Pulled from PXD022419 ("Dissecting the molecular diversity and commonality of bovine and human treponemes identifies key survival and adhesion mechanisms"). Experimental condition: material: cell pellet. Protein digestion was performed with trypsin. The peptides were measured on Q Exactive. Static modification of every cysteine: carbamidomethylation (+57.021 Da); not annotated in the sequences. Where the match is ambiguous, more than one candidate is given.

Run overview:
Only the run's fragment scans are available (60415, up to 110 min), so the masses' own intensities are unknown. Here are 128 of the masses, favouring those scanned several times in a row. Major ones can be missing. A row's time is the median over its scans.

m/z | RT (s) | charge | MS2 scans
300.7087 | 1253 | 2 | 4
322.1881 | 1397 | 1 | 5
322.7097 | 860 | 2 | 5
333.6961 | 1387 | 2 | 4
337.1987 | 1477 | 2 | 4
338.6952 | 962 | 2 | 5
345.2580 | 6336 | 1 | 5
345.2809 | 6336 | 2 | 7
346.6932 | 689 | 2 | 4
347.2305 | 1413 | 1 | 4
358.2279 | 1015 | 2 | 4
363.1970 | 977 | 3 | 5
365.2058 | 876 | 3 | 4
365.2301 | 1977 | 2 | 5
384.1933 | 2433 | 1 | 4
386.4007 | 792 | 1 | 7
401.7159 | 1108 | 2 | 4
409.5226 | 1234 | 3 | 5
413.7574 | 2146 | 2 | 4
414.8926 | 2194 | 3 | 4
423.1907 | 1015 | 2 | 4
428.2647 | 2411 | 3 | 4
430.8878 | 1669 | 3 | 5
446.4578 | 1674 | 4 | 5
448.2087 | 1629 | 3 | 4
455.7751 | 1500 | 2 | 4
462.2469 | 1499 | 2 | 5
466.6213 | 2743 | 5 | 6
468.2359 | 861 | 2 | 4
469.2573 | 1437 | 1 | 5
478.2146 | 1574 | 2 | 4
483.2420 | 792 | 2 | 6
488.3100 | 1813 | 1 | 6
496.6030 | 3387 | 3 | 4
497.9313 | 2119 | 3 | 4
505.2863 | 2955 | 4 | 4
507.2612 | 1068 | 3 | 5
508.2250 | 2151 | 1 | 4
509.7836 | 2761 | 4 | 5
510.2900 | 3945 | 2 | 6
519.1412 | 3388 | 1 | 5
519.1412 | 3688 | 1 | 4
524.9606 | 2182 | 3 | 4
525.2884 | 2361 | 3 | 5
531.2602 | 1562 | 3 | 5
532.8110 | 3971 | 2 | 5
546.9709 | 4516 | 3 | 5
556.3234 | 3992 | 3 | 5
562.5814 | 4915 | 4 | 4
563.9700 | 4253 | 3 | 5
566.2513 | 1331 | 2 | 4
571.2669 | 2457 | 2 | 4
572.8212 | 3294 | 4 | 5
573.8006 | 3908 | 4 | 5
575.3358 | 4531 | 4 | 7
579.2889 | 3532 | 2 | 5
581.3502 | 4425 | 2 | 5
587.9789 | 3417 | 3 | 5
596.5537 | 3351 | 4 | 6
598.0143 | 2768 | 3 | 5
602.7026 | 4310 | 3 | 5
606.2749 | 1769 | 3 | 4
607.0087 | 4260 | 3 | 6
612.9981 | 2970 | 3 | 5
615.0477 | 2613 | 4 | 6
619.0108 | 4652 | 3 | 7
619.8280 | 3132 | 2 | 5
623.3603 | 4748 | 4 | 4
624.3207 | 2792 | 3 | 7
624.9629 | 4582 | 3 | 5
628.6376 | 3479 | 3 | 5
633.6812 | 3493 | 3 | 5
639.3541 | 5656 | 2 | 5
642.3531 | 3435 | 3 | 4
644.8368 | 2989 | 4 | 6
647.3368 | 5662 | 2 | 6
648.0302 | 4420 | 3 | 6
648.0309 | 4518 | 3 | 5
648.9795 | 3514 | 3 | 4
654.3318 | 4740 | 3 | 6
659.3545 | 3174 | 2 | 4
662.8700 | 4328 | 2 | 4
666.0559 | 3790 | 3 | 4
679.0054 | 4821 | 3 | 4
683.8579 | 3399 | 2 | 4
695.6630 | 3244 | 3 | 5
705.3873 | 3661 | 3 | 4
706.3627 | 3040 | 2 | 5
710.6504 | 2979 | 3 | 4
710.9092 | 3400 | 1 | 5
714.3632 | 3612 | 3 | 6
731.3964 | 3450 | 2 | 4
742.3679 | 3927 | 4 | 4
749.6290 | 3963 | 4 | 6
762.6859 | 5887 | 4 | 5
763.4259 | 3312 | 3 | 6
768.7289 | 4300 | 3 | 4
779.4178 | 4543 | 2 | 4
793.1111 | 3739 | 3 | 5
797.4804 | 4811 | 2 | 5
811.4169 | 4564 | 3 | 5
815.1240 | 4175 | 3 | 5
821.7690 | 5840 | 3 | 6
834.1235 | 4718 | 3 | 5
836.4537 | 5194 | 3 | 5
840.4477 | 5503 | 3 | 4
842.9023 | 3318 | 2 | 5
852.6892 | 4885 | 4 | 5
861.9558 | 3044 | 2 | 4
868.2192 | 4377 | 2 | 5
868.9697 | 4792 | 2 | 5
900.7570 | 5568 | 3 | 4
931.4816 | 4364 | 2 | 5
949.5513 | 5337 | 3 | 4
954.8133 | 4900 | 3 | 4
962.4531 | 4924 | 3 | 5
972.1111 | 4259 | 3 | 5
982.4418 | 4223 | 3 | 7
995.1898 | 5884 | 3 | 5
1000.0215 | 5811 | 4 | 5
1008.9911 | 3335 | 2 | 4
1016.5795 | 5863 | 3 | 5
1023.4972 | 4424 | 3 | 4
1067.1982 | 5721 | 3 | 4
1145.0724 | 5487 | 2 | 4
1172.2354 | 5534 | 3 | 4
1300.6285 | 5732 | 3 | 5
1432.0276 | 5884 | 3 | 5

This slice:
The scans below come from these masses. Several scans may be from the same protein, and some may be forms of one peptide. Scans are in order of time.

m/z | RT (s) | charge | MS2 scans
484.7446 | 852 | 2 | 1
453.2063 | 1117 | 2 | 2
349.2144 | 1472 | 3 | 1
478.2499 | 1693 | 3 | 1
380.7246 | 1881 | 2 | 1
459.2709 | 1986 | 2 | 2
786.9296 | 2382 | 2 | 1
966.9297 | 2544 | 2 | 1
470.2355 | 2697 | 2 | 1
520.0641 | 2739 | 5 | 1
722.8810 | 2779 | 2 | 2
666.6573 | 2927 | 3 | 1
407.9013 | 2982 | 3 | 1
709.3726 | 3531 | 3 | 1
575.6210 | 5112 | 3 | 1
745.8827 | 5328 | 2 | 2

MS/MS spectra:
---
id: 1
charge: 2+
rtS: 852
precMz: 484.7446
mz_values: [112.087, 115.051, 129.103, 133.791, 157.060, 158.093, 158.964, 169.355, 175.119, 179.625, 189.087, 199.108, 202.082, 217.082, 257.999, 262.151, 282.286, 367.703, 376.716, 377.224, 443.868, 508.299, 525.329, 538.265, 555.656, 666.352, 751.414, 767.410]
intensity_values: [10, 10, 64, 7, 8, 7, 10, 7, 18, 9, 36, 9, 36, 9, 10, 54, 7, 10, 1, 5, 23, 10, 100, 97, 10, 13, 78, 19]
Candidate peptides: {"SNTKFESR": 0.99}
From: Nucleoside triphosphate pyrophosphohydrolase (mazG, A0AAE6IWR3, Treponema phagedenis)
Assigned peaks:
175.119 → y1
262.151 → y2
538.265 → y4
666.352 → y5
767.410 → y6
202.082 → b2
158.093 → y1-17
112.087 → immonium R-17

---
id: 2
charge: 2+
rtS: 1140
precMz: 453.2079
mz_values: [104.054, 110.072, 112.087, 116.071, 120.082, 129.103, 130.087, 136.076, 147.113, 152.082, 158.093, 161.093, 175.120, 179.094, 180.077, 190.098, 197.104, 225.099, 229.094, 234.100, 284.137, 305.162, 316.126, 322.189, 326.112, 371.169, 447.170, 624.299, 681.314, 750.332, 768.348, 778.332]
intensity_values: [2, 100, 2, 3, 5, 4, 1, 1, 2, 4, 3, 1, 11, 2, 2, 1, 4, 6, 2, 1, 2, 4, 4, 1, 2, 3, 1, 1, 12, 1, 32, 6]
Candidate peptides: {"HSGGNMFR": 0.99}
From: HD domain-containing protein (TPHV1_40198, A0A0B7H0C9, Treponema phagedenis)
Assigned peaks:
175.120 → y1
322.189 → y2
284.137 → y4^2+
624.299 → y5
681.314 → y6
768.348 → y7
225.099 → b2
158.093 → y1-17
305.162 → y2-17
750.332 → y7-18
197.104 → a2
229.094 → internal GGN
316.126 → internal SGGN
104.054 → immonium M
110.072 → immonium H
112.087 → immonium R-17
120.082 → immonium F

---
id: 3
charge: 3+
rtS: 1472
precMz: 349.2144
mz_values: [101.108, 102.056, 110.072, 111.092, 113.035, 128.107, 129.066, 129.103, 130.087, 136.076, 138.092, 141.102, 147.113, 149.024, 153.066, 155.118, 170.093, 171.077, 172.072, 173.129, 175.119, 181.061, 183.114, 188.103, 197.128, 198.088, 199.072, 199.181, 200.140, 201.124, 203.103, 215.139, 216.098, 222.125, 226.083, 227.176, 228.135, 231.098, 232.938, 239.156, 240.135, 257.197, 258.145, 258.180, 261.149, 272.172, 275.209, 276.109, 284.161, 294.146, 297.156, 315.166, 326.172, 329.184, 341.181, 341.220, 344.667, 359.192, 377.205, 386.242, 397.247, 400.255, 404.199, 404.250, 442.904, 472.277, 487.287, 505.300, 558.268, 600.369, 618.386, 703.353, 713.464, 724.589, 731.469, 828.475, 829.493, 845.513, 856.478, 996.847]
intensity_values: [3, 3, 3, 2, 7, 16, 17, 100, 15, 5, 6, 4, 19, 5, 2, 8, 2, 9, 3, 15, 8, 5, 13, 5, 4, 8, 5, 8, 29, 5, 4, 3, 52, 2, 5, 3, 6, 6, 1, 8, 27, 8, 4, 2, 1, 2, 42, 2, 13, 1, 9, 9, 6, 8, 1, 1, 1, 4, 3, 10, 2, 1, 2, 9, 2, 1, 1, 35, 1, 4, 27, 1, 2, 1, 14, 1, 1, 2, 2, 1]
Candidate peptides: {"VTNLLTEKK": 0.99}
From: ATP-dependent zinc metalloprotease FtsH (ftsH, A0A0B7GPU4, Treponema phagedenis)
Assigned peaks:
147.113 → y1
275.209 → y2
404.250 → y3
505.300 → y4
618.386 → y5
731.469 → y6
845.513 → y7
201.124 → b2
315.166 → b3
129.103 → y1-18
130.087 → y1-17
257.197 → y2-18
258.180 → y2-17
386.242 → y3-18
487.287 → y4-18
600.369 → y5-18
713.464 → y6-18
183.114 → b2-18
297.156 → b3-18
173.129 → a2
329.184 → internal TNL
341.181 → internal TEK-18
341.220 → internal NLL
359.192 → internal TEK
472.277 → internal LTEK
101.108 → immonium K
102.056 → immonium E

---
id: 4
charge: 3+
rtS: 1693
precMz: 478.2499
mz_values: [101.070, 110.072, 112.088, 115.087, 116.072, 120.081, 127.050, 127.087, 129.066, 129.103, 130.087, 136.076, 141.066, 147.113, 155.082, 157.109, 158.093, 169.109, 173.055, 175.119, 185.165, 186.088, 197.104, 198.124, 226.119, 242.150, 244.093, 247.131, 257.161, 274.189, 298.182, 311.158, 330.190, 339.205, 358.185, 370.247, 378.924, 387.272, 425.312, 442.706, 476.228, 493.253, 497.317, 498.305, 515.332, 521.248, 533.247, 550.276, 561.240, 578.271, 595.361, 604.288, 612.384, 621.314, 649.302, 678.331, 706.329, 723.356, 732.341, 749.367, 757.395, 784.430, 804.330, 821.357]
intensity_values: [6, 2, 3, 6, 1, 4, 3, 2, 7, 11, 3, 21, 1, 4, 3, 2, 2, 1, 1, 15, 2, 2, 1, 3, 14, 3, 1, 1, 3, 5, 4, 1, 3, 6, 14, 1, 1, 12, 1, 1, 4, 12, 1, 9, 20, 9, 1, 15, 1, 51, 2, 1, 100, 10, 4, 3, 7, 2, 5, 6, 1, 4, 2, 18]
Candidate peptides: {"RGSGYGAGDPQLVR": 0.99}
From: ATP-dependent zinc metalloprotease FtsH (ftsH, A0A0B7GPU4, Treponema phagedenis)
Assigned peaks:
175.119 → y1
274.189 → y2
387.272 → y3
515.332 → y4
612.384 → y5
784.430 → y7
358.185 → b4
521.248 → b5
578.271 → b6
649.302 → b7
706.329 → b8
821.357 → b9
157.109 → y1-18
158.093 → y1-17
257.161 → y2-17
370.247 → y3-17
498.305 → y4-17
595.361 → y5-17
298.182 → y5-17^2+
197.104 → b2-17
561.240 → b6-17
804.330 → b9-17
330.190 → a4
493.253 → a5
550.276 → a6
621.314 → a7
678.331 → a8
129.066 → internal GA
173.055 → internal GD
186.088 → internal GAG
198.124 → internal PQ-28
226.119 → internal PQ
242.150 → internal QL
244.093 → internal AGD
339.205 → internal PQL
101.070 → immonium Q
112.088 → immonium R-17
136.076 → immonium Y

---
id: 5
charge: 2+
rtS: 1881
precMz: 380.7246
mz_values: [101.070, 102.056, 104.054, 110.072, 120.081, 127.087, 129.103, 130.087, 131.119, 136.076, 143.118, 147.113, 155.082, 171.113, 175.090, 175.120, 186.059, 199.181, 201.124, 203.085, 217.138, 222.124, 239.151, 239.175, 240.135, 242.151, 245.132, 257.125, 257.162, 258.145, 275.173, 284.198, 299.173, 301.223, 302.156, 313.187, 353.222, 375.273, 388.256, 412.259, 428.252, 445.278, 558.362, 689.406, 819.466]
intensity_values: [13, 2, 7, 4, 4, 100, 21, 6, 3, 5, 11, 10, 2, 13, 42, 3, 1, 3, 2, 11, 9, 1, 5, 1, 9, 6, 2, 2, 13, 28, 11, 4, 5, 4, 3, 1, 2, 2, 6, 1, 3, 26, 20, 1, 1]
Candidate peptides: {"AMIGLQK": 0.99}
From: ATP-dependent zinc metalloprotease FtsH (ftsH, A0A0B7GPU4, Treponema phagedenis)
Assigned peaks:
147.113 → y1
275.173 → y2
388.256 → y3
445.278 → y4
558.362 → y5
689.406 → y6
203.085 → b2
129.103 → y1-18
130.087 → y1-17
257.162 → y2-18
258.145 → y2-17
428.252 → y4-17
175.090 → a2
284.198 → internal IGL
299.173 → internal GLQ
302.156 → internal MIG
412.259 → internal IGLQ
101.070 → immonium Q
104.054 → immonium M

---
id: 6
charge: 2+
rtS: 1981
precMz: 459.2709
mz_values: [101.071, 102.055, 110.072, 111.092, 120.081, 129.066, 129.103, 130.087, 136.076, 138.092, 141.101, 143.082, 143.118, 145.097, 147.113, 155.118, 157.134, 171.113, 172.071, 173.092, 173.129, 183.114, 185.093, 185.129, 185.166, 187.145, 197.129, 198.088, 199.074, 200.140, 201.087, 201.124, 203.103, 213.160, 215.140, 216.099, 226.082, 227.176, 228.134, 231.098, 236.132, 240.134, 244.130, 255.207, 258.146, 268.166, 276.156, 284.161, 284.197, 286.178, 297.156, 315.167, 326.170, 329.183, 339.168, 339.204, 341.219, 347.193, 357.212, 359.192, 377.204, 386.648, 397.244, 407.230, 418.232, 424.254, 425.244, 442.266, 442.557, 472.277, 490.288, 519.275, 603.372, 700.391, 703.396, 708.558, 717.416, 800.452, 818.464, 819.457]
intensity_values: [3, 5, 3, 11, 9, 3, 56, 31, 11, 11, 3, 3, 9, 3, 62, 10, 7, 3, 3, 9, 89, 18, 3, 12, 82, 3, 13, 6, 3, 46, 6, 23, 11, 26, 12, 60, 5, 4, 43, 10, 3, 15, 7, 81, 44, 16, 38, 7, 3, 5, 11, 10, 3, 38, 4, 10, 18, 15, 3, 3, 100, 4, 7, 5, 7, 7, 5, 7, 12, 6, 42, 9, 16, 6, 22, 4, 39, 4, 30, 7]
Against scan 3, the neutral mass is about 128.09 Da lighter. Shared peaks include scan 3's b2, b3 and y1. Moved by the same mass: scan 3's y3 to 276.156 (y2 here), y4 to 377.204 (y3 here), y5 to 490.288 (y4 here), y6 to 603.372 (y5 here), y7 to 717.416 (y6 here).
Candidate peptides: {"VTNLLTEK": 0.99}
From: ATP-dependent zinc metalloprotease FtsH (ftsH, A0A0B7GPU4, Treponema phagedenis)
Assigned peaks:
147.113 → y1
276.156 → y2
377.204 → y3
490.288 → y4
603.372 → y5
717.416 → y6
818.464 → y7
201.124 → b2
315.167 → b3
129.103 → y1-18
130.087 → y1-17
258.146 → y2-18
359.192 → y3-18
472.277 → y4-18
700.391 → y6-17
800.452 → y7-18
183.114 → b2-18
297.156 → b3-18
173.129 → a2
187.145 → internal LT-28
197.129 → internal LT-18
198.088 → internal TN-18
200.140 → internal NL-28
203.103 → internal TE-28
215.140 → internal LT
216.099 → internal TN
227.176 → internal LL
228.134 → internal NL
231.098 → internal TE
329.183 → internal TNL
341.219 → internal NLL
442.266 → internal TNLL
102.055 → immonium E
Another precursor seems to contribute: LVALTAAEK, 2+, precursor 458.28. Ions: b2 213.160, b3 284.197, y3 347.193, y4 418.232, y5 519.275, y7 703.396

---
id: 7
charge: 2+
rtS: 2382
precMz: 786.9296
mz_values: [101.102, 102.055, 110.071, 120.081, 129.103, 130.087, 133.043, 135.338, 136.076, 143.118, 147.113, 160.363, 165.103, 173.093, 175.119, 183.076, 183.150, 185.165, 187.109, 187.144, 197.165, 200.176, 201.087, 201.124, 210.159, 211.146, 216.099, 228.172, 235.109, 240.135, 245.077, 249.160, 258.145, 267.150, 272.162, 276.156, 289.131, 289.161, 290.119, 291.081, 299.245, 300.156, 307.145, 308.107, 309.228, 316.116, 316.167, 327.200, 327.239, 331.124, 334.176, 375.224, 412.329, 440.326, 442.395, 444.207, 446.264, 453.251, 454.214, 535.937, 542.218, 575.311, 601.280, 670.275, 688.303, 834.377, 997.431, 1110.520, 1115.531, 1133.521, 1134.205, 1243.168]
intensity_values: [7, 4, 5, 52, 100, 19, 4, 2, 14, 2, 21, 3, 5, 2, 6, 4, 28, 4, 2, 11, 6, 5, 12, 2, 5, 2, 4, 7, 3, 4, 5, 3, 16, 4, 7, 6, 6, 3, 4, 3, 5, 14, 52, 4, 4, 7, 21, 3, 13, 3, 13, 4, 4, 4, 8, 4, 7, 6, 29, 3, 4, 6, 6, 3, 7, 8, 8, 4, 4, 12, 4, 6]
Candidate peptides: {"KVVINTDLDEAVEK": 0.99}
From: ATP-dependent zinc metalloprotease FtsH (ftsH, A0A0B7GPU4, Treponema phagedenis)
Assigned peaks:
147.113 → y1
276.156 → y2
375.224 → y3
446.264 → y4
575.311 → y5
1133.521 → y10
228.172 → b2
327.239 → b3
440.326 → b4
129.103 → y1-18
130.087 → y1-17
258.145 → y2-18
1115.531 → y10-18
210.159 → b2-18
211.146 → b2-17
309.228 → b3-18
200.176 → a2
299.245 → a3
412.329 → a4
300.156 → internal EAV
316.116 → internal DEA
331.124 → internal NTD
444.207 → internal INTD
102.055 → immonium E

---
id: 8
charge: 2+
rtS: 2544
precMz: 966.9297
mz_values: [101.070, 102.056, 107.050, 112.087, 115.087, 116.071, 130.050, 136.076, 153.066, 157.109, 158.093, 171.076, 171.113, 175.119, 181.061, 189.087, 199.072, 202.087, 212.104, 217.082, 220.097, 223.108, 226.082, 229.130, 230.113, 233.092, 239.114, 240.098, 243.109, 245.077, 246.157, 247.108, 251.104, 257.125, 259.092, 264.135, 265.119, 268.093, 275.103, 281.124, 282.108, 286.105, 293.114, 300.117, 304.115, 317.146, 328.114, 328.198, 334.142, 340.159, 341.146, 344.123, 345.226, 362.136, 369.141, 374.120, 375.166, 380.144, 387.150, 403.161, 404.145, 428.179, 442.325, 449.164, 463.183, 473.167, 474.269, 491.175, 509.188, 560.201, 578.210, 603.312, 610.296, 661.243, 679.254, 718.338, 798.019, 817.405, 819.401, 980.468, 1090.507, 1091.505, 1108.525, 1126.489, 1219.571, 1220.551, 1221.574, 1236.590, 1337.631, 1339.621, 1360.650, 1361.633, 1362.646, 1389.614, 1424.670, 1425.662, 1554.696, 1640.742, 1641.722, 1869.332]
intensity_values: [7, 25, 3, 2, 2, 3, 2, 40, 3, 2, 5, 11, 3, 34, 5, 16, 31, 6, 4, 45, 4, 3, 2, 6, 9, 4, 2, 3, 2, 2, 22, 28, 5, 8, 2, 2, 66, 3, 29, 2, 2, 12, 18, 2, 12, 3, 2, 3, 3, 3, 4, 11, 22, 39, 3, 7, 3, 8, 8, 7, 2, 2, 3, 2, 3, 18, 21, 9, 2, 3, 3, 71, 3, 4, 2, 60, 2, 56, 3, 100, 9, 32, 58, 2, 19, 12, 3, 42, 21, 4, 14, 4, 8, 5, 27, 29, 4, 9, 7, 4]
Candidate peptides: {"EYSESTQQYVDEEVAR": 0.99}
From: ATP-dependent zinc metalloprotease FtsH (ftsH, A0A0B7GPU4, Treponema phagedenis)
Assigned peaks:
175.119 → y1
246.157 → y2
345.226 → y3
474.269 → y4
603.312 → y5
718.338 → y6
817.405 → y7
980.468 → y8
1108.525 → y9
1236.590 → y10
1337.631 → y11
1424.670 → y12
1640.742 → y14
293.114 → b2
380.144 → b3
509.188 → b4
157.109 → y1-18
158.093 → y1-17
229.130 → y2-17
328.198 → y3-17
1091.505 → y9-17
1219.571 → y10-17
275.103 → b2-18
362.136 → b3-18
491.175 → b4-18
578.210 → b5-18
679.254 → b6-18
102.056 → a1
265.119 → a2
171.076 → internal ST-18
171.113 → internal VA
189.087 → internal ST
199.072 → internal SE-18
212.104 → internal TQ-18
217.082 → internal SE
223.108 → internal YS-28
230.113 → internal TQ
233.092 → internal YS-18
245.077 → internal DE
251.104 → internal YS
257.125 → internal QQ
259.092 → internal EE
286.105 → internal SES-18
304.115 → internal SES
317.146 → internal STQ
374.120 → internal DEE
101.070 → immonium Q
112.087 → immonium R-17
136.076 → immonium Y
1425.662 → y12 isotope

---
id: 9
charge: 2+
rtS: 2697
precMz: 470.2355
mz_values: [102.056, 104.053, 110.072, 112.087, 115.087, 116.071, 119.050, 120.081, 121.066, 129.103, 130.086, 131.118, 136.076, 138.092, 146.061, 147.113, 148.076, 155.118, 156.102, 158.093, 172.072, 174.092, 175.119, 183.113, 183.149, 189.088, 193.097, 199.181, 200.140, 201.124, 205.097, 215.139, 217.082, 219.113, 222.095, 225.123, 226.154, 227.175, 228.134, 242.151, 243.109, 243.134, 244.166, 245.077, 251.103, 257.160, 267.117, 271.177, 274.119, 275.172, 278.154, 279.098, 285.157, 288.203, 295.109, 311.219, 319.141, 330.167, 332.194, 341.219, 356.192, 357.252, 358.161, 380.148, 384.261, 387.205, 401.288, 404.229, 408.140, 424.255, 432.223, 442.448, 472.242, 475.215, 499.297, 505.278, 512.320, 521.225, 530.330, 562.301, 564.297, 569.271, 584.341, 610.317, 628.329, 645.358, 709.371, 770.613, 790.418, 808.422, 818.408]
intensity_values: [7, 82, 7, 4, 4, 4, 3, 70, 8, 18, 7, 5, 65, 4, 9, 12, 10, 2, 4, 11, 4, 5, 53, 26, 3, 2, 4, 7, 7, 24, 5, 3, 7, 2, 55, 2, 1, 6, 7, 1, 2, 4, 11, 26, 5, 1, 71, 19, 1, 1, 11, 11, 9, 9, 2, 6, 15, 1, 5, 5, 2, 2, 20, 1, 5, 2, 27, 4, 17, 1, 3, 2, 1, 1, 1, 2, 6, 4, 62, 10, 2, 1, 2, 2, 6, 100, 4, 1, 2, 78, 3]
Candidate peptides: {"MYDELLR": 0.99}
From: HD domain-containing protein (TPHV1_40198, A0A0B7H0C9, Treponema phagedenis)
Assigned peaks:
175.119 → y1
288.203 → y2
401.288 → y3
530.330 → y4
645.358 → y5
808.422 → y6
295.109 → b2
158.093 → y1-17
271.177 → y2-17
384.261 → y3-17
512.320 → y4-18
628.329 → y5-17
790.418 → y6-18
267.117 → a2
199.181 → internal LL-28
215.139 → internal EL-28
217.082 → internal DE-28
225.123 → internal EL-18
227.175 → internal LL
243.134 → internal EL
245.077 → internal DE
251.103 → internal YD-28
279.098 → internal YD
358.161 → internal DEL
408.140 → internal YDE
521.225 → internal YDEL
102.056 → immonium E
104.053 → immonium M
112.087 → immonium R-17
136.076 → immonium Y

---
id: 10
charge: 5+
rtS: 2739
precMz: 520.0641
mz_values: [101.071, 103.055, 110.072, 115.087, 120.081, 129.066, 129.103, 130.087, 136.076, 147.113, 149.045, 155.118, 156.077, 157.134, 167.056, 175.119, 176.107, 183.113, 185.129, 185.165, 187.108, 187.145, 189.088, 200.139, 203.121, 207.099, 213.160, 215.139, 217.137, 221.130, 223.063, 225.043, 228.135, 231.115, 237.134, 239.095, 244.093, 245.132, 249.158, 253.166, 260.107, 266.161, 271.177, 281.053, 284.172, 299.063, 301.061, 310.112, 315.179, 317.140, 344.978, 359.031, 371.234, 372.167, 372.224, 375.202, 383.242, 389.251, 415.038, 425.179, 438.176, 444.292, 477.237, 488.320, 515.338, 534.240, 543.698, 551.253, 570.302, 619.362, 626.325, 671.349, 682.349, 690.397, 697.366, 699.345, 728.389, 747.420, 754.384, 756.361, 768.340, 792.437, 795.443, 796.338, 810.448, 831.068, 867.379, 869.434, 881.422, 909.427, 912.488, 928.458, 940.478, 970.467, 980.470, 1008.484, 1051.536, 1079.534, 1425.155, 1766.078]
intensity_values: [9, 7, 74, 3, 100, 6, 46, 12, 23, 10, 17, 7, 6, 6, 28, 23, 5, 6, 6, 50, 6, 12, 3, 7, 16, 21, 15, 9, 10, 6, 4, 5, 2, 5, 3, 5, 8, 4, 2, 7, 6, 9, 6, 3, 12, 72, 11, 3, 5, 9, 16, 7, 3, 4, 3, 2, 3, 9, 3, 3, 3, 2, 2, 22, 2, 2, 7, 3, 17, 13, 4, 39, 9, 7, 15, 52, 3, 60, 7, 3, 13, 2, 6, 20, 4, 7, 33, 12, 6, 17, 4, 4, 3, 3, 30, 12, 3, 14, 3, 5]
Candidate peptides: {"VIAYHETGHALVSTFTDGADQVHK": 0.90}
From: ATP-dependent zinc metalloprotease FtsH (ftsH, A0A0B7GPU4, Treponema phagedenis)
Assigned peaks:
147.113 → y1
284.172 → y2
383.242 → y3
626.325 → y5
697.366 → y6
754.384 → y7
970.467 → y9
213.160 → b2
1008.484 → b9
1079.534 → b10
129.103 → y1-18
130.087 → y1-17
266.161 → y2-18
185.165 → a2
1051.536 → a10
244.093 → internal DGA
372.167 → internal AYH
425.179 → internal HETG
101.071 → immonium Q
110.072 → immonium H
120.081 → immonium F
136.076 → immonium Y
Another precursor seems to contribute: LREGNEIGAMVTLR, 3+, precursor 520.28. Ions: y1 175.119, y3 389.251, y4 488.320, b5 570.302, y5 619.362, y6 690.397, b6 699.345, y7 747.420

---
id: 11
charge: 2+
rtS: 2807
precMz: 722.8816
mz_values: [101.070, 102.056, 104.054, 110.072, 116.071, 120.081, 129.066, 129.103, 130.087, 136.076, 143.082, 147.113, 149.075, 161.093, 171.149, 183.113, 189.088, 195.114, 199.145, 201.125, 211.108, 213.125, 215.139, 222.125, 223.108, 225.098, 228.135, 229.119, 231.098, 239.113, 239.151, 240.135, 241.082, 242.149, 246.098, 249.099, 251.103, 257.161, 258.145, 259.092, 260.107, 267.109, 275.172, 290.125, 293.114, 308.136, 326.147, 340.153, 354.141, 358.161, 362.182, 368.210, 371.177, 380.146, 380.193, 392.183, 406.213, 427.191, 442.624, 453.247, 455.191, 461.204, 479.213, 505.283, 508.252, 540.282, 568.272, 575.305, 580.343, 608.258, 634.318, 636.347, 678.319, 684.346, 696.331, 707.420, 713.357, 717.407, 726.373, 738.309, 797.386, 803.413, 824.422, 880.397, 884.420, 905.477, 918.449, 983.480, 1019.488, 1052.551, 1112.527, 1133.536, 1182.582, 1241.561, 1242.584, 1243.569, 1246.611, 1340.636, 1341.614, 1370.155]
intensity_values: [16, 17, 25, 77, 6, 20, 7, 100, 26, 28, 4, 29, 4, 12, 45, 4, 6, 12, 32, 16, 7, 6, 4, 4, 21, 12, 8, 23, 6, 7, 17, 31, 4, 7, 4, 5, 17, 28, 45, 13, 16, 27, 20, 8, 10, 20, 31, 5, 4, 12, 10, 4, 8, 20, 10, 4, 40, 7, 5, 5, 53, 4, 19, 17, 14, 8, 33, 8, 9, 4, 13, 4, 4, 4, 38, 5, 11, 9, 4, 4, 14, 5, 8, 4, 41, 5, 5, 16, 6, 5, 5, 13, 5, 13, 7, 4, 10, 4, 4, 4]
Relative to scan 7, the neutral mass is about 128.10 Da lighter. Shared peaks include that scan's y1, y5 and y10. Shifted by that mass: that scan's b3 to 199.145 (b2 here).
Candidate peptides: {"VVINTDLDEAVEK": 0.99}
From: ATP-dependent zinc metalloprotease FtsH (ftsH, A0A0B7GPU4, Treponema phagedenis)
Assigned peaks:
147.113 → y1
575.305 → y5
803.413 → y7
918.449 → y8
1019.488 → y9
1133.536 → y10
1246.611 → y11
199.145 → b2
129.103 → y1-18
130.087 → y1-17
258.145 → y2-18
171.149 → a2
102.056 → immonium E
Another precursor seems to contribute: TSHEIQKVEEVSYEVMQK, 3+, precursor 722.03. Ions: b2 189.088, y2 275.172, b3 326.147, y3 406.213, b4 455.191, y4 505.283, b5 568.272, b6 696.331, y6 797.386, b7 824.422, y7 884.420, y9 1112.527, y11 1340.636

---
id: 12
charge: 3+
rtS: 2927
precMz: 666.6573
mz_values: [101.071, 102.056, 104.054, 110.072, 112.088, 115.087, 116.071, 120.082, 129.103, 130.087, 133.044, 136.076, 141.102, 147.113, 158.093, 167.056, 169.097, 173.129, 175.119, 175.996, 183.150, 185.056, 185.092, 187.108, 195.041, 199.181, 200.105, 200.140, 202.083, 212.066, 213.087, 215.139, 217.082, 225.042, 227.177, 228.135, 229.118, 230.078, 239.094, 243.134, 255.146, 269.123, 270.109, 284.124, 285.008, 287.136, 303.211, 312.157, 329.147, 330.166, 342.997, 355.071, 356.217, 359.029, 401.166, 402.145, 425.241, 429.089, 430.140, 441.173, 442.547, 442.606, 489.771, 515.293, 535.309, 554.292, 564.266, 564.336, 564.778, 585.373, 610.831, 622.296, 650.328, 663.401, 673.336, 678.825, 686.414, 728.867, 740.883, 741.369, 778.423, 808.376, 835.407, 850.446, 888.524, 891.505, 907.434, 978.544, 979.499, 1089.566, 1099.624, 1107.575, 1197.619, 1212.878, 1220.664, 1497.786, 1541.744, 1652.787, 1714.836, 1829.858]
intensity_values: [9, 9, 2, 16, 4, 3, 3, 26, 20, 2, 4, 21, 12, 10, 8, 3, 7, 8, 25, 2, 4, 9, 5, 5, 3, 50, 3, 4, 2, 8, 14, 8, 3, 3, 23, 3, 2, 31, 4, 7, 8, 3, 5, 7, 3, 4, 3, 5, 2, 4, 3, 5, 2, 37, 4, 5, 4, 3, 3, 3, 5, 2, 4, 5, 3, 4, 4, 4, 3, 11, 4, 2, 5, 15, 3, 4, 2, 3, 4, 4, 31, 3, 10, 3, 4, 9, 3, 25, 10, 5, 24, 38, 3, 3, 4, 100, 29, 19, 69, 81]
Candidate peptides: {"APDGCPWDREQTPLSLR": 0.65}
From: Nucleoside triphosphate pyrophosphohydrolase (mazG, A0AAE6IWR3, Treponema phagedenis), if the peptide is right
Assigned peaks:
175.119 → y1
585.373 → y5
1099.624 → y9
1497.786 → y12
1714.836 → y14
1829.858 → y15
169.097 → b2
284.124 → b3
158.093 → y1-17
1197.619 → y10-17
740.883 → y12-17^2+
141.102 → a2
270.109 → internal PDG
430.140 → internal PDGC
101.071 → immonium Q
102.056 → immonium E
112.088 → immonium R-17
133.044 → immonium C(cam)
Another precursor seems to contribute: ILESIDVFNRK, 2+, precursor 667.38. Ions: y1 147.113, b2 227.177, b3 356.217, y6 778.423, y7 891.505, y8 978.544, y9 1107.575, y10 1220.664

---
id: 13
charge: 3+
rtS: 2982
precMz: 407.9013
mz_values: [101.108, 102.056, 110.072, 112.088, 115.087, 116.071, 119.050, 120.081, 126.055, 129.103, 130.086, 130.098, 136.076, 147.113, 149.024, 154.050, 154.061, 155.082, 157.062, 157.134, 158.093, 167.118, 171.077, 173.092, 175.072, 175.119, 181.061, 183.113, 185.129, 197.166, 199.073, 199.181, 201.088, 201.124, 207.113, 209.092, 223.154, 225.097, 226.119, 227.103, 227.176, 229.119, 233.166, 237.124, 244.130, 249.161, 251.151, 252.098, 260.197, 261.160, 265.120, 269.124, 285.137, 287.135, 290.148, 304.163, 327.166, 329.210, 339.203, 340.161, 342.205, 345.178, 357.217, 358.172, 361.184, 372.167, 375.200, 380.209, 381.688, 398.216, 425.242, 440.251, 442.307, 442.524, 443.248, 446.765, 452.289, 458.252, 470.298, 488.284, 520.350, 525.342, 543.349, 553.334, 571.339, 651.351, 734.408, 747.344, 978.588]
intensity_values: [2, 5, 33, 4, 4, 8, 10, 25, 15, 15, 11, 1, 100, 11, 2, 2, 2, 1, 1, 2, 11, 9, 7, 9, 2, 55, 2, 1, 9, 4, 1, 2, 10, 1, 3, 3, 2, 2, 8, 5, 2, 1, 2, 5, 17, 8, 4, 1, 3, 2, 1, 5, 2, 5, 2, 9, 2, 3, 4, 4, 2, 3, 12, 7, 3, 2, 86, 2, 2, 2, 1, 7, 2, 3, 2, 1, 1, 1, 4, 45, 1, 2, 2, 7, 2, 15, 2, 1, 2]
Candidate peptides: {"KDLLTYIAER": 0.99}
From: ATP-dependent zinc metalloprotease FtsH (ftsH, A0A0B7GPU4, Treponema phagedenis)
Assigned peaks:
175.119 → y1
304.163 → y2
375.200 → y3
488.284 → y4
651.351 → y5
244.130 → b2
357.217 → b3
470.298 → b4
734.408 → b6
158.093 → y1-17
287.135 → y2-17
358.172 → y3-17
226.119 → b2-18
227.103 → b2-17
339.203 → b3-18
452.289 → b4-18
553.334 → b5-18
101.108 → a1
157.134 → internal IA-28
173.092 → internal AE-28
185.129 → internal IA
199.181 → internal LL-28
201.088 → internal AE
201.124 → internal DL-28
227.176 → internal LL
229.119 → internal DL
237.124 → internal TY-28
265.120 → internal TY
342.205 → internal DLL
443.248 → internal DLLT
102.056 → immonium E
112.088 → immonium R-17
136.076 → immonium Y

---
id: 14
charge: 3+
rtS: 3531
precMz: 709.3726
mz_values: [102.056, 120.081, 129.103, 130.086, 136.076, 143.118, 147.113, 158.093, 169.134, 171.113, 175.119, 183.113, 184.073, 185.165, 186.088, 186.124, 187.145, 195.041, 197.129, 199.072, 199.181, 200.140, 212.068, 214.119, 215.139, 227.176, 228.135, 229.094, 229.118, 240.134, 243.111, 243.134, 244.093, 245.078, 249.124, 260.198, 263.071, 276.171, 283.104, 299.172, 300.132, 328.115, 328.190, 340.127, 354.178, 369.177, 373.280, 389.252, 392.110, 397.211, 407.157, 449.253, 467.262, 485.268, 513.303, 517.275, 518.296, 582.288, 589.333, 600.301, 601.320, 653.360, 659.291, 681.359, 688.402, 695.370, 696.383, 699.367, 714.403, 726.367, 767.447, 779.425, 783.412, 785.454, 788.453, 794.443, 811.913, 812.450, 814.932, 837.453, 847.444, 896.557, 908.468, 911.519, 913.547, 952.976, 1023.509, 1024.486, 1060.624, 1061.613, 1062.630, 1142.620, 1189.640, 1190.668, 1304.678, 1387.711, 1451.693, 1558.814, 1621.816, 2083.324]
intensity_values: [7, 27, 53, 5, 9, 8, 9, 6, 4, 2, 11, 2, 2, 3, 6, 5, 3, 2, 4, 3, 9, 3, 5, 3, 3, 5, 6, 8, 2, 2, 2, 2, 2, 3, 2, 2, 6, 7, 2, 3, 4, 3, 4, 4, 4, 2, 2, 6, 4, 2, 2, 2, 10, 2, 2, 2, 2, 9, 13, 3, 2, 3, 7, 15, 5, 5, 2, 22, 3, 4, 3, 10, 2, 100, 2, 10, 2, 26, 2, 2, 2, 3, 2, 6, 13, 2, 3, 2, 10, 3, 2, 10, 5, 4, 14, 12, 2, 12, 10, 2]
Candidate peptides: {"LLEKETIEFDEYNEIIK": 0.90}
From: ATP-dependent zinc metalloprotease FtsH (ftsH, A0A0B7GPU4, Treponema phagedenis)
Assigned peaks:
147.113 → y1
260.198 → y2
373.280 → y3
187.145 → y3^2+
779.425 → y6
908.468 → y7
1023.509 → y8
227.176 → b2
714.403 → b6
129.103 → y1-18
130.086 → y1-17
696.383 → b6-18
199.181 → a2
102.056 → immonium E
120.081 → immonium F
136.076 → immonium Y
Another precursor seems to contribute: EGGKIDVLVNNAGIM(ox)DEFKPVAEITR, 4+, precursor 708.62. Ions: y1 175.119, b3 244.093, y3 389.252, y4 518.296, y5 589.333, b6 600.301, y6 688.402, b7 699.367, y7 785.454, b8 812.450, b9 911.519, y8 913.547, y11 1304.678

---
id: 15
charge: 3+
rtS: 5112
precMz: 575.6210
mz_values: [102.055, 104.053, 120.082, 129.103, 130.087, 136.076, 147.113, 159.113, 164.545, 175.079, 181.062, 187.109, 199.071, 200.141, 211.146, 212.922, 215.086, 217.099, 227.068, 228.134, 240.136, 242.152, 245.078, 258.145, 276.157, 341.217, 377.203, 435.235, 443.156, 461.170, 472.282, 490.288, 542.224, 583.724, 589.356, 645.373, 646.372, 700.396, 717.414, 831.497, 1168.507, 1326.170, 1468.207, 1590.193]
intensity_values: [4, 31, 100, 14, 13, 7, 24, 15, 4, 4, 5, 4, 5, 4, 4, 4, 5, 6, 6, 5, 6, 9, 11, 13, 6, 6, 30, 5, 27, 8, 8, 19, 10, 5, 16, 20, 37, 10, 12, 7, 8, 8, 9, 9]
Candidate peptides: {"EDFSVADMLQVLTEK": 0.99}
From: Nucleoside triphosphate pyrophosphohydrolase (mazG, A0AAE6IWR3, Treponema phagedenis)
Assigned peaks:
147.113 → y1
276.157 → y2
377.203 → y3
490.288 → y4
589.356 → y5
717.414 → y6
245.078 → b2
129.103 → y1-18
130.087 → y1-17
258.145 → y2-18
472.282 → y4-18
700.396 → y6-17
227.068 → b2-18
461.170 → b4-18
102.055 → a1
159.113 → internal SV-28
187.109 → internal SV
200.141 → internal QV-28
228.134 → internal QV
242.152 → internal LQ
341.217 → internal LQV
104.053 → immonium M
120.082 → immonium F

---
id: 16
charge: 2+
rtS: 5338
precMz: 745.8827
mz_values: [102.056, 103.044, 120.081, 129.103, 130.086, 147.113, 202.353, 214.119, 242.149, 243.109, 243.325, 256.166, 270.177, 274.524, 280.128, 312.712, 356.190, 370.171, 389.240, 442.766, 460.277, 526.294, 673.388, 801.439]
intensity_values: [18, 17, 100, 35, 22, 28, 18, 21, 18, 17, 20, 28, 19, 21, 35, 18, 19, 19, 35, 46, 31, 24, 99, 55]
Candidate peptides: no confident match

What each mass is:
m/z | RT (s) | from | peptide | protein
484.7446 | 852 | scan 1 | SNTKFESR | mazG
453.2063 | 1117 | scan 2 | HSGGNMFR | HD domain-containing protein (A0A0B7H0C9)
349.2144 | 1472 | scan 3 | VTNLLTEKK | ftsH
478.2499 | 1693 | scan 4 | RGSGYGAGDPQLVR | ftsH
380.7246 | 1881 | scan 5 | AMIGLQK | ftsH
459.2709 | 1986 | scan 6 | VTNLLTEK | ftsH
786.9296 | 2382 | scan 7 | KVVINTDLDEAVEK | ftsH
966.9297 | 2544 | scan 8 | EYSESTQQYVDEEVAR | ftsH
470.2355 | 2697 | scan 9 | MYDELLR | HD domain-containing protein (A0A0B7H0C9)
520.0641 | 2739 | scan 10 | VIAYHETGHALVSTFTDGADQVHK | ftsH
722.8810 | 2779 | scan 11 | VVINTDLDEAVEK | ftsH
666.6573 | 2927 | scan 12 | APDGCPWDREQTPLSLR (uncertain) | mazG, if the peptide is right
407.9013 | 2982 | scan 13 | KDLLTYIAER | ftsH
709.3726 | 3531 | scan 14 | LLEKETIEFDEYNEIIK | ftsH
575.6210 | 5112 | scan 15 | EDFSVADMLQVLTEK | mazG
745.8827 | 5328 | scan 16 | unlabelled | -

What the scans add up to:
- Scans 1 and 15: 2 peptides of Nucleoside triphosphate pyrophosphohydrolase (mazG, A0AAE6IWR3, Treponema phagedenis). These scans cover residues 85-99 and 234-241 of its 277 residues. Scan 12 may belong here too.
- Scans 2 and 9: 2 peptides of HD domain-containing protein (TPHV1_40198, A0A0B7H0C9, Treponema phagedenis). These scans cover residues 30-37 and 163-169 of its 191 residues.
- Scans 3, 4, 5, 6, 7, 8, 10, 11, 13 and 14: 10 peptides of ATP-dependent zinc metalloprotease FtsH (ftsH, A0A0B7GPU4, Treponema phagedenis). These scans cover residues 430-450, 462-485, 572-601 and 610-644 of its 678 residues.